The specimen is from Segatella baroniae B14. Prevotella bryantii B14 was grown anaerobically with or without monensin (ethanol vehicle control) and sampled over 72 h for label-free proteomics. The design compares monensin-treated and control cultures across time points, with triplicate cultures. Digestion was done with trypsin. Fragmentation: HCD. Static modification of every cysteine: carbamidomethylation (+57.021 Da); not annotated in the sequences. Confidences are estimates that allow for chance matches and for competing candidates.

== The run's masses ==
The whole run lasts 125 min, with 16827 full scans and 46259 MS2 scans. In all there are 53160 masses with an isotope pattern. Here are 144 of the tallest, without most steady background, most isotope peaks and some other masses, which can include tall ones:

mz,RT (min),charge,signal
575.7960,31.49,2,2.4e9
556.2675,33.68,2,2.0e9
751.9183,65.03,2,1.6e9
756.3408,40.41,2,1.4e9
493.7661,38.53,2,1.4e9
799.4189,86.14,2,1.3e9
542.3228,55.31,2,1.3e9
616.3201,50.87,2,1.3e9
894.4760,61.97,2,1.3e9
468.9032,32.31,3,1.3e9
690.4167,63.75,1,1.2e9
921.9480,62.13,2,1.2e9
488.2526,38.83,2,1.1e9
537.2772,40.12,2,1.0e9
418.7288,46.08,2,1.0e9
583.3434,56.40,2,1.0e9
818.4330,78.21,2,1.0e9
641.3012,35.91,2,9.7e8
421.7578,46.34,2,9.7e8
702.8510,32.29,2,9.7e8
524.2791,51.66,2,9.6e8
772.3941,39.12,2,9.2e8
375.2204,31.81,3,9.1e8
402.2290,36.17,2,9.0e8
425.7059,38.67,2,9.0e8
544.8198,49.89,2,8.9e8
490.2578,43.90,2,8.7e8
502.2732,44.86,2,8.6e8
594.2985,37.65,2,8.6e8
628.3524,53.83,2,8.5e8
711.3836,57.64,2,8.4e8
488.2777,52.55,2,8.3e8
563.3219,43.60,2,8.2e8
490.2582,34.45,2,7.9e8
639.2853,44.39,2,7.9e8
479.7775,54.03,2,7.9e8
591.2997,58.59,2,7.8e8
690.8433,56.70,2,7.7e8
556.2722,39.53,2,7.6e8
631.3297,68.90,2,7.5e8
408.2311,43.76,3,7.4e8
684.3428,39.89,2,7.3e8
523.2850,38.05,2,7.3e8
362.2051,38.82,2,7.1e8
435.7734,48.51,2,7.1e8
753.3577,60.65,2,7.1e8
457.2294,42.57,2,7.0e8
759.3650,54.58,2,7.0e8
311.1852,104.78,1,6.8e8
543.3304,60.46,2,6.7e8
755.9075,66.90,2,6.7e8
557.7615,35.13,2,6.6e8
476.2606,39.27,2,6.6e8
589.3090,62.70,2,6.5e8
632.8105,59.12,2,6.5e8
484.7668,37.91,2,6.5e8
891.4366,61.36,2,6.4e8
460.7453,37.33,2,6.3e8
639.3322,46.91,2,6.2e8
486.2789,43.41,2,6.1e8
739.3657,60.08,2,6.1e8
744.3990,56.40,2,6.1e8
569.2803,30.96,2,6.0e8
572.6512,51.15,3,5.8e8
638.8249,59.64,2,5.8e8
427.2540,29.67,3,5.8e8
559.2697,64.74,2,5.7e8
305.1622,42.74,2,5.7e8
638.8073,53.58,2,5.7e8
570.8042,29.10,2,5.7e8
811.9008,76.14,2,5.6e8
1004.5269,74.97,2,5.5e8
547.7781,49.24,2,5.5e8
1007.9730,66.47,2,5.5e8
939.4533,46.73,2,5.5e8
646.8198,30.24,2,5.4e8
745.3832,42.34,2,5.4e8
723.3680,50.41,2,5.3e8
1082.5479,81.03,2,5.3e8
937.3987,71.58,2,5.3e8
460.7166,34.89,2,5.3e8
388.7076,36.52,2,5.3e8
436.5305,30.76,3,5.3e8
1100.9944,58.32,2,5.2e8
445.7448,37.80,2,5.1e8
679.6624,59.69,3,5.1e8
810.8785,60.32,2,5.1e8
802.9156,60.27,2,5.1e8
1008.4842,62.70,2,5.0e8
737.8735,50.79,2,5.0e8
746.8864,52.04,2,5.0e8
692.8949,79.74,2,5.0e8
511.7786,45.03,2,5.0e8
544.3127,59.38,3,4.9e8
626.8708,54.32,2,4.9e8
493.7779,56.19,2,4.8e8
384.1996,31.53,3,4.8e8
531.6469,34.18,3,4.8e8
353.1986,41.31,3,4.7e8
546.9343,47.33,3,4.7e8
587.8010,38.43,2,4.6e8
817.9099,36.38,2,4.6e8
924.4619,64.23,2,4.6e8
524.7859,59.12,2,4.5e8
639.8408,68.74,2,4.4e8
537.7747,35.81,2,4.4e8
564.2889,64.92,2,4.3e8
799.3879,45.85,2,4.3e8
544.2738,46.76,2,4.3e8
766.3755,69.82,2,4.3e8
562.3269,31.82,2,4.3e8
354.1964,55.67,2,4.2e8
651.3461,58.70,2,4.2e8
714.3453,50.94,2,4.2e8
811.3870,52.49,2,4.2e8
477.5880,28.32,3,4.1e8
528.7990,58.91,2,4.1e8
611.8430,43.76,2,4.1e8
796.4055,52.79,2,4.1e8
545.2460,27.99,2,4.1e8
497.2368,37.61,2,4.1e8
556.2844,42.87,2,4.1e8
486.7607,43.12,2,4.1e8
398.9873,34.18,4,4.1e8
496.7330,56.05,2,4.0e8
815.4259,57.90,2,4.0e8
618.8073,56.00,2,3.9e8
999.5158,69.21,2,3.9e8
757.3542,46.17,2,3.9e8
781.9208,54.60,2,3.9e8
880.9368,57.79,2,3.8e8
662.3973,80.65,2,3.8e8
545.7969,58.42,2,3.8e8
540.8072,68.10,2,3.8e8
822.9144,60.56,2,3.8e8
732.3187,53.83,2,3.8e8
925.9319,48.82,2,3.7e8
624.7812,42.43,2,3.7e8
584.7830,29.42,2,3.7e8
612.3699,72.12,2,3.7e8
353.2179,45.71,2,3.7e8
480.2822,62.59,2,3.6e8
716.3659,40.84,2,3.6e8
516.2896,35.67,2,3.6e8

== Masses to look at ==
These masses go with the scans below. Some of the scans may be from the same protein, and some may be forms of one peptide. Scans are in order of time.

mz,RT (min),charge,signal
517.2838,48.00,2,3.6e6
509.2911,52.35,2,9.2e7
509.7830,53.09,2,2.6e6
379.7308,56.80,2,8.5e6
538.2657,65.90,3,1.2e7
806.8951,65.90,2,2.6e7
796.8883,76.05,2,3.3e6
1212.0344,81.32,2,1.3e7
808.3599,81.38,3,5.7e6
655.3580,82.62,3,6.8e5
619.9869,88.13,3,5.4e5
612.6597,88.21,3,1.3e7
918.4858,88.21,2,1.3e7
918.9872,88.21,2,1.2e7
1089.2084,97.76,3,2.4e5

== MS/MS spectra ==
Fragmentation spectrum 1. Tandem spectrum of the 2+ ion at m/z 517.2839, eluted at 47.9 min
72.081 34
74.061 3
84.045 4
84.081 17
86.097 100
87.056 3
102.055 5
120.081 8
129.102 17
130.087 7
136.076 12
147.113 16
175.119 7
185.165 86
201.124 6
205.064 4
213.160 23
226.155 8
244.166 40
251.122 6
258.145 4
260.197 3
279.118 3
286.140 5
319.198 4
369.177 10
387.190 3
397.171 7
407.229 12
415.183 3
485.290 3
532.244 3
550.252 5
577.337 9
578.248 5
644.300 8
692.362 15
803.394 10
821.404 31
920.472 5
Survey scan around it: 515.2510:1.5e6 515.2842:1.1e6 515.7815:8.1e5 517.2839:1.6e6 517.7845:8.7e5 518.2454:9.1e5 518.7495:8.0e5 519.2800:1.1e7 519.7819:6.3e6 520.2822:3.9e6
Sequences that fit:
#1 M(ox)GAANSILIK - possible
From: Enolase (eno, D8E0G3, Segatella baroniae), if the peptide is right
Peak identities:
72.081 34 ?
74.061 3 ?
84.045 4 ?
84.081 17 K-NH3 immonium
86.097 100 L/I immonium
87.056 3 N immonium
102.055 5 ?
120.081 8 ?
129.102 17 y_1-H2O
130.087 7 y_1-NH3
136.076 12 ?
147.113 16 y_1
175.119 7 ?
185.165 86 ?
201.124 6 ?
205.064 4 b_2
213.160 23 ?
226.155 8 ?
244.166 40 ?
251.122 6 ?
258.145 4 ?
260.197 3 y_2
279.118 3 ?
286.140 5 ?
319.198 4 ?
369.177 10 ?
387.190 3 ?
397.171 7 ?
407.229 12 ?
415.183 3 ?
485.290 3 p-CH4SO++
532.244 3 ?
550.252 5 ?
577.337 9 ?
578.248 5 ?
644.300 8 ?
692.362 15 ?
803.394 10 ?
821.404 31 ?
920.472 5 ?

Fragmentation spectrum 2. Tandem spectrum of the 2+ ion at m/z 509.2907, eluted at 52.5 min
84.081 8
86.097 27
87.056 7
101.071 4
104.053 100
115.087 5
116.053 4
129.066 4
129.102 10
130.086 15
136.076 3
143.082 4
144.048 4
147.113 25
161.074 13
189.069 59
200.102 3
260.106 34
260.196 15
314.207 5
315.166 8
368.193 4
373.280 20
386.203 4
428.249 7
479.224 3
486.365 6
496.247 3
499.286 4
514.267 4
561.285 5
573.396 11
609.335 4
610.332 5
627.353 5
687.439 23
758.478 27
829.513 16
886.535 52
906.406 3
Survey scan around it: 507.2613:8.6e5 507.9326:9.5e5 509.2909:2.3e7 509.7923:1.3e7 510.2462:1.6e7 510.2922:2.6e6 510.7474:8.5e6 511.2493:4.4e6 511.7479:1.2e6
Sequences that fit:
#1 MGAANSILIK - confident
From: Enolase (eno, D8E0G3, Segatella baroniae)
Peak identities:
84.081 8 K-NH3 immonium
86.097 27 L/I immonium
87.056 7 N immonium
101.071 4 internal GA-CO
104.053 100 M immonium
115.087 5 internal AA-CO
116.053 4 ?
129.066 4 internal GA
129.102 10 y_1-H2O
130.086 15 y_1-NH3
136.076 3 ?
143.082 4 internal AA
144.048 4 ?
147.113 25 y_1
161.074 13 a_2
189.069 59 b_2
200.102 3 internal GAA
260.106 34 b_3
260.196 15 y_2
314.207 5 internal SIL
315.166 8 internal NSI
368.193 4 ?
373.280 20 y_3
386.203 4 internal ANSI
428.249 7 internal NSIL
479.224 3 ?
486.365 6 y_4
496.247 3 ?
499.286 4 ?
514.267 4 ?
561.285 5 ?
573.396 11 y_5
609.335 4 ?
610.332 5 ?
627.353 5 ?
687.439 23 y_6
758.478 27 y_7
829.513 16 y_8
886.535 52 y_9
906.406 3 ?

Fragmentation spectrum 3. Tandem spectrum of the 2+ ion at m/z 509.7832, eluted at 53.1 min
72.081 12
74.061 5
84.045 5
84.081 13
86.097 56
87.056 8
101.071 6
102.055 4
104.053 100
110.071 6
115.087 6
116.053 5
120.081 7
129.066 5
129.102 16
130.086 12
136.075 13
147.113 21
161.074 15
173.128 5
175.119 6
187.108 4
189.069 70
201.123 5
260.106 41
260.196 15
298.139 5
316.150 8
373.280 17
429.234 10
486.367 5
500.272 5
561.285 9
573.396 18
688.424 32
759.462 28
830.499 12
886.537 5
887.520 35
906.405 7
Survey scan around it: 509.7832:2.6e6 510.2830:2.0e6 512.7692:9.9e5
Compared with scan 2, the neutral mass is about 0.99 Da heavier. Shared peaks include scan 2's b_2, b_3, y_1, y_2, y_3, y_4 and y_5. Moved by the same mass: scan 2's y_6 to 688.424, y_7 to 759.462, y_8 to 830.499, y_9 to 887.520.
Sequences that fit:
#1 MGAAN(deam)SILIK - confident
From: Enolase (eno, D8E0G3, Segatella baroniae)
Peak identities:
72.081 12 ?
74.061 5 ?
84.045 5 ?
84.081 13 K-NH3 immonium
86.097 56 L/I immonium
87.056 8 ?
101.071 6 internal GA-CO
102.055 4 ?
104.053 100 M immonium
110.071 6 ?
115.087 6 ?
116.053 5 ?
120.081 7 ?
129.066 5 internal GA
129.102 16 y_1-H2O
130.086 12 y_1-NH3
136.075 13 ?
147.113 21 y_1
161.074 15 a_2
173.128 5 internal SI-CO
175.119 6 ?
187.108 4 ?
189.069 70 b_2
201.123 5 internal SI
260.106 41 b_3
260.196 15 y_2
298.139 5 internal N(deam)SI-H2O
316.150 8 internal N(deam)SI
373.280 17 y_3
429.234 10 internal N(deam)SIL
486.367 5 y_4
500.272 5 ?
561.285 9 ?
573.396 18 y_5
688.424 32 y_6
759.462 28 y_7
830.499 12 y_8
886.537 5 ?
887.520 35 y_9
906.405 7 ?

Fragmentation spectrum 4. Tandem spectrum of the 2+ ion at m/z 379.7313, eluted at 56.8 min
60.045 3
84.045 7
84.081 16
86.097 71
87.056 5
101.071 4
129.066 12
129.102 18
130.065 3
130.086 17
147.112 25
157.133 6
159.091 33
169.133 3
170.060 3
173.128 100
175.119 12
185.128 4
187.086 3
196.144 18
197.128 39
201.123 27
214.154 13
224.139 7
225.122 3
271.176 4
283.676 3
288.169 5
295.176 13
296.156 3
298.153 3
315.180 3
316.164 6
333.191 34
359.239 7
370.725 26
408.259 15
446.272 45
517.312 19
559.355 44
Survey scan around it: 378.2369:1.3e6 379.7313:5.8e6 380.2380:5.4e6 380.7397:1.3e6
Sequences that fit:
#1 QLKNGAK - possible
From: Enolase (eno, D8E0G3, Segatella baroniae), if the peptide is right
Peak identities:
60.045 3 ?
84.045 7 Q-NH3 immonium
84.081 16 K-NH3 immonium
86.097 71 L/I immonium
87.056 5 N immonium
101.071 4 a_1
129.066 12 ?
129.102 18 y_1-H2O
130.065 3 ?
130.086 17 y_1-NH3
147.112 25 y_1
157.133 6 ?
159.091 33 ?
169.133 3 ?
170.060 3 ?
173.128 100 ?
175.119 12 ?
185.128 4 ?
187.086 3 ?
196.144 18 ?
197.128 39 ?
201.123 27 y_2-NH3
214.154 13 a_2
224.139 7 b_2-H2O
225.122 3 b_2-NH3
271.176 4 ?
283.676 3 ?
288.169 5 ?
295.176 13 ?
296.156 3 ?
298.153 3 ?
315.180 3 ?
316.164 6 ?
333.191 34 ?
359.239 7 ?
370.725 26 p-H2O++
408.259 15 ?
446.272 45 ?
517.312 19 y_5
559.355 44 ?

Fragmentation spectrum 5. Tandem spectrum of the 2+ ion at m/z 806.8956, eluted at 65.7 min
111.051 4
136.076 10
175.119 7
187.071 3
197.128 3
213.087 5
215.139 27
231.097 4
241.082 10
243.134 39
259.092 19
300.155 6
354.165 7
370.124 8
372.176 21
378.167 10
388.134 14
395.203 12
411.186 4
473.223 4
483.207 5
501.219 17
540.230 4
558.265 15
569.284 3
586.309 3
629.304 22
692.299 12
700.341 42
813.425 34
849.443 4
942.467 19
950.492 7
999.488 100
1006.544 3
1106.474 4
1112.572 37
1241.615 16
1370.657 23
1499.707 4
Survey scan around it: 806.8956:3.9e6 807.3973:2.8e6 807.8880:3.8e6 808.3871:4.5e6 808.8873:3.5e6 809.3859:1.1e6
Sequences that fit:
#1 IEEELGEIAAYGYR - confident
From: Enolase (eno, D8E0G3, Segatella baroniae)
Peak identities:
111.051 4 ?
136.076 10 Y immonium
175.119 7 y_1
187.071 3 internal GE
197.128 3 ?
213.087 5 ?
215.139 27 a_2
231.097 4 internal EE-CO
241.082 10 internal EE-H2O
243.134 39 b_2
259.092 19 internal EE
300.155 6 internal ELG
354.165 7 b_3-H2O
370.124 8 internal EEE-H2O
372.176 21 b_3
378.167 10 ?
388.134 14 internal EEE
395.203 12 y_3
411.186 4 ?
473.223 4 a_4
483.207 5 b_4-H2O
501.219 17 b_4
540.230 4 ?
558.265 15 y_4
569.284 3 ?
586.309 3 ?
629.304 22 y_5
692.299 12 ?
700.341 42 y_6
813.425 34 y_7
849.443 4 ?
942.467 19 y_8
950.492 7 ?
999.488 100 y_9
1006.544 3 ?
1106.474 4 ?
1112.572 37 y_10
1241.615 16 y_11
1370.657 23 y_12
1499.707 4 y_13

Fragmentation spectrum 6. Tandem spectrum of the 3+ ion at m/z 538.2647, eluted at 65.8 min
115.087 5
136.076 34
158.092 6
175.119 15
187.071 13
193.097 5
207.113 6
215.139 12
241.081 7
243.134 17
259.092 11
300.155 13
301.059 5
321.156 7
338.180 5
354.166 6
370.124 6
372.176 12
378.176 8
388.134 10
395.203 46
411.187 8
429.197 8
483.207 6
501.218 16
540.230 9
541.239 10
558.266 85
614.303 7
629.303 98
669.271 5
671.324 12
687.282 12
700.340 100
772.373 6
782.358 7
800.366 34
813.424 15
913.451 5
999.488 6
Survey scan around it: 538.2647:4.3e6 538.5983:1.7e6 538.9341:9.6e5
The same neutral mass as scan 5, at another charge and at about the same time. Shared peaks include that scan's b_4, y_1, y_3, y_4, y_5, y_6, y_7 and y_9.
Sequences that fit:
#1 IEEELGEIAAYGYR - confident
From: Enolase (eno, D8E0G3, Segatella baroniae)
Peak identities:
115.087 5 ?
136.076 34 Y immonium
158.092 6 y_1-NH3
175.119 15 y_1
187.071 13 internal GE
193.097 5 ?
207.113 6 ?
215.139 12 a_2
241.081 7 internal EE-H2O
243.134 17 b_2
259.092 11 internal EE
300.155 13 internal ELG
301.059 5 ?
321.156 7 y_2-NH3
338.180 5 y_2
354.166 6 b_3-H2O
370.124 6 internal EEE-H2O
372.176 12 b_3
378.176 8 y_3-NH3
388.134 10 internal EEE
395.203 46 y_3
411.187 8 ?
429.197 8 internal EELG
483.207 6 b_4-H2O
501.218 16 b_4
540.230 9 ?
541.239 10 y_4-NH3
558.266 85 y_4
614.303 7 b_5
629.303 98 y_5
669.271 5 ?
671.324 12 b_6
687.282 12 ?
700.340 100 y_6
772.373 6 a_7
782.358 7 b_7-H2O
800.366 34 b_7
813.424 15 y_7
913.451 5 b_8
999.488 6 y_9

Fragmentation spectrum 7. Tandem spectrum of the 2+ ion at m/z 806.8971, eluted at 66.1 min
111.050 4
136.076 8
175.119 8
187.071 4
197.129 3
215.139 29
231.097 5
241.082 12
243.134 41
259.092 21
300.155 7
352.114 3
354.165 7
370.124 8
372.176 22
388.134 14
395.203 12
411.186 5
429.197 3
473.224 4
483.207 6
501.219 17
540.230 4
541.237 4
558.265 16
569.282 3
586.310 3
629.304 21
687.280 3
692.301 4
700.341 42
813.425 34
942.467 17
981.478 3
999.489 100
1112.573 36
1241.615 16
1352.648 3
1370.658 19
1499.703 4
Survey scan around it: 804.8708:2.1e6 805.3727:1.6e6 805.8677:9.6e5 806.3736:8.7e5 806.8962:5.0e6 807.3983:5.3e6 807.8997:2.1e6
The same precursor as scan 5 and at about the same time. Shared peaks include scan 5's y_6, y_7, y_8, y_9, y_10, y_11, y_12 and y_13.
Sequences that fit:
#1 IEEELGEIAAYGYR - confident
From: Enolase (eno, D8E0G3, Segatella baroniae)
Peak identities:
111.050 4 ?
136.076 8 Y immonium
175.119 8 y_1
187.071 4 internal GE
197.129 3 ?
215.139 29 a_2
231.097 5 internal EE-CO
241.082 12 internal EE-H2O
243.134 41 b_2
259.092 21 internal EE
300.155 7 internal ELG
352.114 3 ?
354.165 7 b_3-H2O
370.124 8 internal EEE-H2O
372.176 22 b_3
388.134 14 internal EEE
395.203 12 y_3
411.186 5 ?
429.197 3 internal EELG
473.224 4 a_4
483.207 6 b_4-H2O
501.219 17 b_4
540.230 4 ?
541.237 4 y_4-NH3
558.265 16 y_4
569.282 3 ?
586.310 3 ?
629.304 21 y_5
687.280 3 ?
692.301 4 ?
700.341 42 y_6
813.425 34 y_7
942.467 17 y_8
981.478 3 y_9-H2O
999.489 100 y_9
1112.573 36 y_10
1241.615 16 y_11
1352.648 3 y_12-H2O
1370.658 19 y_12
1499.703 4 y_13

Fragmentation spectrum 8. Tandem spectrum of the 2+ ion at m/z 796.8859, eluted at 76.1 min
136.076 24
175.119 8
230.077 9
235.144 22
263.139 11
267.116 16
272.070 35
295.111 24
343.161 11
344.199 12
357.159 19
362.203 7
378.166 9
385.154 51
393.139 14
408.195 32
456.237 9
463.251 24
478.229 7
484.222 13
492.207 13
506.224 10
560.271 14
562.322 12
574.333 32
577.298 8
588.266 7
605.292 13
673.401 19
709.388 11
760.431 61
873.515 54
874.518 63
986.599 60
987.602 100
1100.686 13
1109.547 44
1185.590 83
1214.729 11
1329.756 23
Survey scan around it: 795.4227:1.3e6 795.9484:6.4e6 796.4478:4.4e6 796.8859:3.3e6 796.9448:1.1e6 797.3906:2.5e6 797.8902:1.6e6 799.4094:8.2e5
Sequences that fit:
#1 CQ(-nh3)LVGDDLFVTNTK - likely
From: Enolase (eno, D8E0G3, Segatella baroniae), if the peptide is right
Peak identities:
136.076 24 ?
175.119 8 ?
230.077 9 ?
235.144 22 ?
263.139 11 ?
267.116 16 ?
272.070 35 b_2
295.111 24 ?
343.161 11 ?
344.199 12 ?
357.159 19 a_3
362.203 7 y_3
378.166 9 ?
385.154 51 b_3
393.139 14 ?
408.195 32 ?
456.237 9 ?
463.251 24 y_4
478.229 7 ?
484.222 13 b_4
492.207 13 ?
506.224 10 ?
560.271 14 ?
562.322 12 y_5
574.333 32 ?
577.298 8 ?
588.266 7 ?
605.292 13 ?
673.401 19 ?
709.388 11 y_6
760.431 61 ?
873.515 54 ?
874.518 63 ?
986.599 60 ?
987.602 100 ?
1100.686 13 ?
1109.547 44 y_10
1185.590 83 ?
1214.729 11 ?
1329.756 23 ?

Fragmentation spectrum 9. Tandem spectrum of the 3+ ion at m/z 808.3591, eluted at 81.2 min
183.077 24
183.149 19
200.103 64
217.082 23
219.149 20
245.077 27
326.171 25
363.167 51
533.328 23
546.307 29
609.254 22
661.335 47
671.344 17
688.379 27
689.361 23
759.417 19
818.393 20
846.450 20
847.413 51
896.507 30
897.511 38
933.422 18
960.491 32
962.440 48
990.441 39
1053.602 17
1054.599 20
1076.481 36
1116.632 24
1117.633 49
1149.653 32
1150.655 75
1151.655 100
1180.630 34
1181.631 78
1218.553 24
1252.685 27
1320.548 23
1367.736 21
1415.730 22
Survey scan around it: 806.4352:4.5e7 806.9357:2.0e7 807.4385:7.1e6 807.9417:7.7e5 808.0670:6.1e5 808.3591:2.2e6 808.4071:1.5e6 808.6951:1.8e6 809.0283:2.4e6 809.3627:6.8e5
Sequences that fit:
#1 YPIDSIEDGLDENDWDNWVK - confident
From: Enolase (eno, D8E0G3, Segatella baroniae)
Peak identities:
183.077 24 ?
183.149 19 ?
200.103 64 ?
217.082 23 ?
219.149 20 ?
245.077 27 ?
326.171 25 internal PID
363.167 51 ?
533.328 23 ?
546.307 29 y_4
609.254 22 ?
661.335 47 y_5
671.344 17 b_6-H2O
688.379 27 ?
689.361 23 b_6
759.417 19 ?
818.393 20 b_7
846.450 20 ?
847.413 51 y_6
896.507 30 ?
897.511 38 ?
933.422 18 b_8
960.491 32 ?
962.440 48 y_7
990.441 39 b_9
1053.602 17 ?
1054.599 20 ?
1076.481 36 y_8
1116.632 24 ?
1117.633 49 ?
1149.653 32 ?
1150.655 75 ?
1151.655 100 ?
1180.630 34 ?
1181.631 78 ?
1218.553 24 b_11
1252.685 27 ?
1320.548 23 y_10
1367.736 21 ?
1415.730 22 ?

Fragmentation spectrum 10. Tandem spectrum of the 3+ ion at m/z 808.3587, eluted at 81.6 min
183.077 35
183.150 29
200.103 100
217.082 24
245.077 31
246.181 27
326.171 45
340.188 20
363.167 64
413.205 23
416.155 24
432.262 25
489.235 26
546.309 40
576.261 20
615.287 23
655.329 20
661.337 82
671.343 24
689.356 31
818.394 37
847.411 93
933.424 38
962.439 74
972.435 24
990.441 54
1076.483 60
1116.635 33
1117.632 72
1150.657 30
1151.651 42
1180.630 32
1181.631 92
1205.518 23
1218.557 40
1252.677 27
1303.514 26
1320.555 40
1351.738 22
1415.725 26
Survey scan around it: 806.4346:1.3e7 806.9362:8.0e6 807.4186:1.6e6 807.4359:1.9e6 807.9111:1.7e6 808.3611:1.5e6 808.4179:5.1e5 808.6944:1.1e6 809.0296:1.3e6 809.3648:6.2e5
The same precursor as scan 9 and at about the same time. The peaks in common include scan 9's b_9, b_11, y_4, y_5, y_6, y_7, y_8 and y_10.
Sequences that fit:
#1 YPIDSIEDGLDENDWDNWVK - probable
From: Enolase (eno, D8E0G3, Segatella baroniae)
Peak identities:
183.077 35 ?
183.150 29 ?
200.103 100 ?
217.082 24 internal ED-CO
245.077 31 internal ED
246.181 27 y_2
326.171 45 internal PID
340.188 20 ?
363.167 64 ?
413.205 23 internal PIDS
416.155 24 internal NDW
432.262 25 y_3
489.235 26 b_4
546.309 40 y_4
576.261 20 ?
615.287 23 ?
655.329 20 internal PIDSIE
661.337 82 y_5
671.343 24 b_6-H2O
689.356 31 b_6
818.394 37 b_7
847.411 93 y_6
933.424 38 b_8
962.439 74 y_7
972.435 24 b_9-H2O
990.441 54 b_9
1076.483 60 y_8
1116.635 33 ?
1117.632 72 ?
1150.657 30 ?
1151.651 42 ?
1180.630 32 ?
1181.631 92 ?
1205.518 23 y_9
1218.557 40 b_11
1252.677 27 ?
1303.514 26 y_10-NH3
1320.555 40 y_10
1351.738 22 ?
1415.725 26 ?

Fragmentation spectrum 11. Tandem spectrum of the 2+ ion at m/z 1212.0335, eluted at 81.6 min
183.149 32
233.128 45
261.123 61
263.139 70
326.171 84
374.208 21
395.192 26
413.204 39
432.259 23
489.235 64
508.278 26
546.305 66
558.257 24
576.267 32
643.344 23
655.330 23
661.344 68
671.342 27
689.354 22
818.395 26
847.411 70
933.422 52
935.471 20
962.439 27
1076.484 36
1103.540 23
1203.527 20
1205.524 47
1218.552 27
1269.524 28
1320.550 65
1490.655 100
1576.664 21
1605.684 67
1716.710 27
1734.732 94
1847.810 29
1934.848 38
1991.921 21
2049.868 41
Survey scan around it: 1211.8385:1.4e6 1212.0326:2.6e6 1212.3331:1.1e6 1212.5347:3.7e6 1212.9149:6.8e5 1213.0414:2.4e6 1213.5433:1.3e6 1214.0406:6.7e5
The same neutral mass as scan 10, in a different charge state and at about the same time. The peaks in common include scan 10's b_11, y_3, y_4, y_6, y_7, y_8, y_9 and y_10.
Sequences that fit:
#1 YPIDSIEDGLDENDWDNWVK - confident
From: Enolase (eno, D8E0G3, Segatella baroniae)
Peak identities:
183.149 32 ?
233.128 45 a_2
261.123 61 b_2
263.139 70 ?
326.171 84 internal PID
374.208 21 b_3
395.192 26 ?
413.204 39 internal PIDS
432.259 23 y_3
489.235 64 b_4
508.278 26 ?
546.305 66 y_4
558.257 24 b_5-H2O
576.267 32 b_5
643.344 23 ?
655.330 23 internal PIDSIE
661.344 68 ?
671.342 27 b_6-H2O
689.354 22 b_6
818.395 26 b_7
847.411 70 y_6
933.422 52 b_8
935.471 20 ?
962.439 27 y_7
1076.484 36 y_8
1103.540 23 ?
1203.527 20 p-NH3++
1205.524 47 y_9
1218.552 27 b_11
1269.524 28 ?
1320.550 65 y_10
1490.655 100 y_12
1576.664 21 b_14
1605.684 67 y_13
1716.710 27 y_14-H2O
1734.732 94 y_14
1847.810 29 y_15
1934.848 38 y_16
1991.921 21 ?
2049.868 41 y_17

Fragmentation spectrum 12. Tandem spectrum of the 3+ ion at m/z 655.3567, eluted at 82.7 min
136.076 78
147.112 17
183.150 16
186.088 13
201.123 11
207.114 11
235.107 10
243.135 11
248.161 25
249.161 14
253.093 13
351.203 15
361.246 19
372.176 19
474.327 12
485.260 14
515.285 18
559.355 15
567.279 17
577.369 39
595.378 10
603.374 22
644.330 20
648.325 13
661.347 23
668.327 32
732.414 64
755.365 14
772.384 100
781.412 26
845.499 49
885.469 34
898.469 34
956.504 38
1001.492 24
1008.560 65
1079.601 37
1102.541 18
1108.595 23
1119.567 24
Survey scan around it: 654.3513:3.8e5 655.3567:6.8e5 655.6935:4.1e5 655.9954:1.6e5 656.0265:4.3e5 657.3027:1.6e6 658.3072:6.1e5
Sequences that fit:
#1 KLSADEQIAYLEELITK - confident
From: Enolase (eno, D8E0G3, Segatella baroniae)
Peak identities:
136.076 78 Y immonium
147.112 17 y_1
183.150 16 ?
186.088 13 ?
201.123 11 internal LS
207.114 11 internal AY-CO
235.107 10 internal AY
243.135 11 internal LE
248.161 25 y_2
249.161 14 ?
253.093 13 ?
351.203 15 ?
361.246 19 y_3
372.176 19 internal LEE
474.327 12 y_4
485.260 14 internal LEEL
515.285 18 b_5
559.355 15 ?
567.279 17 ?
577.369 39 ?
595.378 10 ?
603.374 22 y_5
644.330 20 b_6
648.325 13 ?
661.347 23 ?
668.327 32 ?
732.414 64 y_6
755.365 14 b_7-NH3
772.384 100 b_7
781.412 26 ?
845.499 49 y_7
885.469 34 b_8
898.469 34 ?
956.504 38 b_9
1001.492 24 ?
1008.560 65 y_8
1079.601 37 y_9
1102.541 18 b_10-NH3
1108.595 23 ?
1119.567 24 b_10

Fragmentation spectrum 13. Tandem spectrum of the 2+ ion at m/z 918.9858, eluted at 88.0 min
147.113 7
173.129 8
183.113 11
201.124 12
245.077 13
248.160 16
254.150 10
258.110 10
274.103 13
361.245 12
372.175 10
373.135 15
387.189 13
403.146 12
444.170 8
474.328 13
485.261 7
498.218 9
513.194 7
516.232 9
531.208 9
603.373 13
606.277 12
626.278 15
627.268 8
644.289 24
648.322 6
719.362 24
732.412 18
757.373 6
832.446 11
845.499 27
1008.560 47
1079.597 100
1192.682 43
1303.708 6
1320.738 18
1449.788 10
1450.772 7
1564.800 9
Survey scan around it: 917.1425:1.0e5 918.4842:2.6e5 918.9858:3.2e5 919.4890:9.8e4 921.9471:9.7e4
Sequences that fit:
#1 LSADEQIAYLEELITK isolated at M+1 - confident
From: Enolase (eno, D8E0G3, Segatella baroniae)
Peak identities:
147.113 7 y_1
173.129 8 a_2
183.113 11 b_2-H2O
201.124 12 b_2
245.077 13 internal DE
248.160 16 y_2
254.150 10 b_3-H2O
258.110 10 internal EQ
274.103 13 internal SAD
361.245 12 y_3
372.175 10 internal LEE
373.135 15 internal DEQ
387.189 13 b_4
403.146 12 internal SADE
444.170 8 internal ADEQ
474.328 13 y_4
485.261 7 internal LEEL
498.218 9 b_5-H2O
513.194 7 ?
516.232 9 b_5
531.208 9 ?
603.373 13 y_5
606.277 12 ?
626.278 15 b_6-H2O
627.268 8 b_6-NH3
644.289 24 b_6
648.322 6 ?
719.362 24 ?
732.412 18 y_6
757.373 6 b_7
832.446 11 ?
845.499 27 y_7
1008.560 47 y_8
1079.597 100 y_9
1192.682 43 y_10
1303.708 6 y_11-NH3
1320.738 18 y_11
1449.788 10 y_12
1450.772 7 ?
1564.800 9 y_13

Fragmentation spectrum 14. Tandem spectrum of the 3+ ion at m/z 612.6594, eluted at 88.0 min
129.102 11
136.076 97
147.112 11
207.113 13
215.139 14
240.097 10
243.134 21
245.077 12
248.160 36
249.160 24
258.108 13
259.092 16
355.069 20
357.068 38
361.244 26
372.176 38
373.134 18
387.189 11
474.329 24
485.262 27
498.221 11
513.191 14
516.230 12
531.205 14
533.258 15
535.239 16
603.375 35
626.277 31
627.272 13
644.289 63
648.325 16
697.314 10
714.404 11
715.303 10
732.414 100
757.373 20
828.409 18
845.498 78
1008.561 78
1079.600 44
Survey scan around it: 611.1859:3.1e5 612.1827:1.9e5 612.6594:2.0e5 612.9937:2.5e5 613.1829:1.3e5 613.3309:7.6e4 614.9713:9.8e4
Relative to scan 12, the neutral mass is about 128.09 Da lighter. Shared peaks include that scan's y_2, y_3, y_4, y_5, y_6, y_7, y_8 and y_9. Shifted by that mass: that scan's b_5 to 387.189 (b_4 here), b_6 to 516.230 (b_5 here), b_7 to 644.289 (b_6 here), b_8 to 757.373 (b_7 here), b_9 to 828.409 (b_8 here).
Sequences that fit:
#1 LSADEQIAYLEELITK - confident
From: Enolase (eno, D8E0G3, Segatella baroniae)
Peak identities:
129.102 11 y_1-H2O
136.076 97 Y immonium
147.112 11 y_1
207.113 13 ?
215.139 14 internal IT
240.097 10 internal EQ-H2O
243.134 21 internal LE
245.077 12 internal DE
248.160 36 y_2
249.160 24 ?
258.108 13 internal EQ
259.092 16 internal EE
355.069 20 ?
357.068 38 ?
361.244 26 y_3
372.176 38 internal LEE
373.134 18 internal DEQ
387.189 11 b_4
474.329 24 y_4
485.262 27 internal LEEL
498.221 11 b_5-H2O
513.191 14 ?
516.230 12 b_5
531.205 14 ?
533.258 15 ?
535.239 16 internal YLEE
603.375 35 y_5
626.277 31 b_6-H2O
627.272 13 ?
644.289 63 b_6
648.325 16 ?
697.314 10 ?
714.404 11 y_6-H2O
715.303 10 ?
732.414 100 y_6
757.373 20 b_7
828.409 18 b_8
845.498 78 y_7
1008.561 78 y_8
1079.600 44 y_9

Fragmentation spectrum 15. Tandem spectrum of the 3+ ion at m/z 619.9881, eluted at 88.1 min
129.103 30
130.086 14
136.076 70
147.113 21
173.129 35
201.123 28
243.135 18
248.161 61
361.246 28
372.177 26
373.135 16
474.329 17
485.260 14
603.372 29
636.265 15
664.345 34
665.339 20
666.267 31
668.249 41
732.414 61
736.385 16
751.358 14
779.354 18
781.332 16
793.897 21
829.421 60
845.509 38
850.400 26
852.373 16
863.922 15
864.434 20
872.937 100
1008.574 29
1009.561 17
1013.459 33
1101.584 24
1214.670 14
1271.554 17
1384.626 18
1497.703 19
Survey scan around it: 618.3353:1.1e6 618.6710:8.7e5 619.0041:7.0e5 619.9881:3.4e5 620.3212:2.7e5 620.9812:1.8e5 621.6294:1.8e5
Relative to scan 14, the neutral mass is about 21.99 Da heavier. The peaks in common include scan 14's y_1, y_2, y_3, y_4, y_5, y_6, y_7 and y_8. Shifted by that mass: that scan's b_6 to 666.267, b_7 to 779.354, b_8 to 850.400.
Sequences that fit:
#1 LSADEQIAYLEELITK and a sodium ion in place of a proton (+21.982 Da), position not fixed by the fragments - probable
From: Enolase (eno, D8E0G3, Segatella baroniae)
Peak identities:
129.103 30 y_1-H2O
130.086 14 y_1-NH3
136.076 70 Y immonium
147.113 21 y_1
173.129 35 a_2
201.123 28 b_2
243.135 18 internal LE
248.161 61 y_2
361.246 28 y_3
372.177 26 internal LEE
373.135 16 ?
474.329 17 y_4
485.260 14 internal LEEL
603.372 29 y_5
636.265 15 ?
664.345 34 ?
665.339 20 ?
666.267 31 b_6
668.249 41 ?
732.414 61 y_6
736.385 16 y_12++
751.358 14 a_7
779.354 18 b_7
781.332 16 ?
793.897 21 y_13++
829.421 60 y_14++
845.509 38 y_7
850.400 26 b_8
852.373 16 ?
863.922 15 y_15-H2O++
864.434 20 ?
872.937 100 y_15++
1008.574 29 y_8
1009.561 17 ?
1013.459 33 b_9
1101.584 24 ?
1214.670 14 ?
1271.554 17 ?
1384.626 18 b_12
1497.703 19 b_13

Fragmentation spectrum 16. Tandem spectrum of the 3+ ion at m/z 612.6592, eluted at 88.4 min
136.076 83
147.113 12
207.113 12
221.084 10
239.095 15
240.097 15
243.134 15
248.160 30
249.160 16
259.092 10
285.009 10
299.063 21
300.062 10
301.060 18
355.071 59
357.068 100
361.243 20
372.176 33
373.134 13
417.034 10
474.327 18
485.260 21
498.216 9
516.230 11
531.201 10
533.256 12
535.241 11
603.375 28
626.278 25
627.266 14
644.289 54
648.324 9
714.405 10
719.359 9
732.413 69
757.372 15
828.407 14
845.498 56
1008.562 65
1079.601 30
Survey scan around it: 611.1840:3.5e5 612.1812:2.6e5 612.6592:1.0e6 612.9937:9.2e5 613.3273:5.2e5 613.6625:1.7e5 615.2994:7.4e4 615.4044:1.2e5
The same precursor as scan 14 and at about the same time. Shared peaks include that scan's y_2, y_3, y_4, y_5, y_6, y_7, y_8 and y_9.
Sequences that fit:
#1 LSADEQIAYLEELITK - confident
From: Enolase (eno, D8E0G3, Segatella baroniae)
Peak identities:
136.076 83 Y immonium
147.113 12 y_1
207.113 12 ?
221.084 10 ?
239.095 15 ?
240.097 15 ?
243.134 15 internal LE
248.160 30 y_2
249.160 16 ?
259.092 10 internal EE
285.009 10 ?
299.063 21 ?
300.062 10 ?
301.060 18 ?
355.071 59 ?
357.068 100 ?
361.243 20 y_3
372.176 33 internal LEE
373.134 13 internal DEQ
417.034 10 ?
474.327 18 y_4
485.260 21 internal LEEL
498.216 9 b_5-H2O
516.230 11 b_5
531.201 10 ?
533.256 12 ?
535.241 11 internal YLEE
603.375 28 y_5
626.278 25 b_6-H2O
627.266 14 b_6-NH3
644.289 54 b_6
648.324 9 ?
714.405 10 y_6-H2O
719.359 9 ?
732.413 69 y_6
757.372 15 b_7
828.407 14 b_8
845.498 56 y_7
1008.562 65 y_8
1079.601 30 y_9

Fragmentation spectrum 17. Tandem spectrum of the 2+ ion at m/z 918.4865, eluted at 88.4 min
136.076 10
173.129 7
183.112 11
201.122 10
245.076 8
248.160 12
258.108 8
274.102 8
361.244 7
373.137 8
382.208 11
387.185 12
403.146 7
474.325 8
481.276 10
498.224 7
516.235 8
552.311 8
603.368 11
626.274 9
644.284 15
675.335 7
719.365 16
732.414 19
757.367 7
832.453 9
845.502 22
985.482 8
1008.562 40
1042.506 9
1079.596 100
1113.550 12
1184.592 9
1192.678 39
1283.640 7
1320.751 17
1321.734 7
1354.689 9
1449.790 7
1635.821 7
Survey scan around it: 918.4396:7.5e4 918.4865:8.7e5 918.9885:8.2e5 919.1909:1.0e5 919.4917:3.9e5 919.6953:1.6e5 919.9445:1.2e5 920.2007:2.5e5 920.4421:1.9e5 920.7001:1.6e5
Same neutral mass as scan 14, at another charge and at about the same time. Shared peaks include that scan's y_2, y_3, y_4, y_5, y_6, y_7, y_8 and y_9.
Sequences that fit:
#1 LSADEQIAYLEELITK - confident
From: Enolase (eno, D8E0G3, Segatella baroniae)
Peak identities:
136.076 10 Y immonium
173.129 7 a_2
183.112 11 b_2-H2O
201.122 10 b_2
245.076 8 internal DE
248.160 12 y_2
258.108 8 internal EQ
274.102 8 internal SAD
361.244 7 y_3
373.137 8 internal DEQ
382.208 11 ?
387.185 12 b_4
403.146 7 internal SADE
474.325 8 y_4
481.276 10 ?
498.224 7 b_5-H2O
516.235 8 b_5
552.311 8 ?
603.368 11 y_5
626.274 9 b_6-H2O
644.284 15 b_6
675.335 7 ?
719.365 16 ?
732.414 19 y_6
757.367 7 b_7
832.453 9 ?
845.502 22 y_7
985.482 8 ?
1008.562 40 y_8
1042.506 9 ?
1079.596 100 y_9
1113.550 12 ?
1184.592 9 ?
1192.678 39 y_10
1283.640 7 ?
1320.751 17 y_11
1321.734 7 ?
1354.689 9 ?
1449.790 7 y_12
1635.821 7 y_14

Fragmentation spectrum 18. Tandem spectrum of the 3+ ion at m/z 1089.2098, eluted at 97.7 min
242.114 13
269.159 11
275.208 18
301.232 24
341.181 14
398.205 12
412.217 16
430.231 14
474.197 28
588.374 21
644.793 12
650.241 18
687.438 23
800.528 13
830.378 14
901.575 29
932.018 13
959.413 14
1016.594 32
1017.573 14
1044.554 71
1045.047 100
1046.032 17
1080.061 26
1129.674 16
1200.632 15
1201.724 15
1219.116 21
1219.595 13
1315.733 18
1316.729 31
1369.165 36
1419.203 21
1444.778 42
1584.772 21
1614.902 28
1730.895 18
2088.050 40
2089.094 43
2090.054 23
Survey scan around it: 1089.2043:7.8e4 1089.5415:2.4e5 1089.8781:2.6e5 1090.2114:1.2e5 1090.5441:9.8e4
Sequences that fit:
#1 GLSTAVGDEGGYAPNFDGIEDALDTIVEAIKK - probable
From: Enolase (eno, D8E0G3, Segatella baroniae)
Peak identities:
242.114 13 ?
269.159 11 ?
275.208 18 y_2
301.232 24 ?
341.181 14 b_4-H2O
398.205 12 ?
412.217 16 b_5-H2O
430.231 14 b_5
474.197 28 internal PNFD
588.374 21 y_5
644.793 12 ?
650.241 18 ?
687.438 23 y_6
800.528 13 y_7
830.378 14 b_9
901.575 29 y_8
932.018 13 ?
959.413 14 ?
1016.594 32 y_9
1017.573 14 ?
1044.554 71 y_19++
1045.047 100 y_19++ isotope
1046.032 17 ?
1080.061 26 y_20++
1129.674 16 y_10
1200.632 15 ?
1201.724 15 ?
1219.116 21 ?
1219.595 13 ?
1315.733 18 y_12
1316.729 31 ?
1369.165 36 y_26++
1419.203 21 ?
1444.778 42 y_13
1584.772 21 ?
1614.902 28 y_15
1730.895 18 ?
2088.050 40 y_19
2089.094 43 ?
2090.054 23 ?

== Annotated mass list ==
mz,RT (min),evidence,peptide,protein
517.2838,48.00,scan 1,M(ox)GAANSILIK (uncertain),"eno, if the peptide is right"
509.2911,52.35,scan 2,MGAANSILIK,eno
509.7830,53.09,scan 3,MGAAN(deam)SILIK,eno
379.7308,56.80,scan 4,QLKNGAK (only a guess),"eno, if the peptide is right"
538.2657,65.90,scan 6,IEEELGEIAAYGYR,eno
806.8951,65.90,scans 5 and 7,IEEELGEIAAYGYR,eno
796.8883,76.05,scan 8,CQ(-nh3)LVGDDLFVTNTK (uncertain),"eno, if the peptide is right"
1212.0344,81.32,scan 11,YPIDSIEDGLDENDWDNWVK,eno
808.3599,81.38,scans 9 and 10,YPIDSIEDGLDENDWDNWVK,eno
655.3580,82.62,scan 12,KLSADEQIAYLEELITK,eno
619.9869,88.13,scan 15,LSADEQIAYLEELITK + a sodium ion in place of a proton (+21.982 Da) (site open),eno
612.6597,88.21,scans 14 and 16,LSADEQIAYLEELITK,eno
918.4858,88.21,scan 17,LSADEQIAYLEELITK,eno
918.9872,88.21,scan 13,LSADEQIAYLEELITK isolated at M+1,eno
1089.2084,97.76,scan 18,GLSTAVGDEGGYAPNFDGIEDALDTIVEAIKK,eno

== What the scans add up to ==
- Scans 2, 3, 5, 6, 7, 9, 10, 11, 12, 13, 14, 15, 16, 17 and 18: 6 peptides of Enolase (eno, D8E0G3, Segatella baroniae). These scans cover residues 196-227, 274-310, 340-349 and 419-432 of its 435 residues. Scans 1, 4 and 8 may belong here too.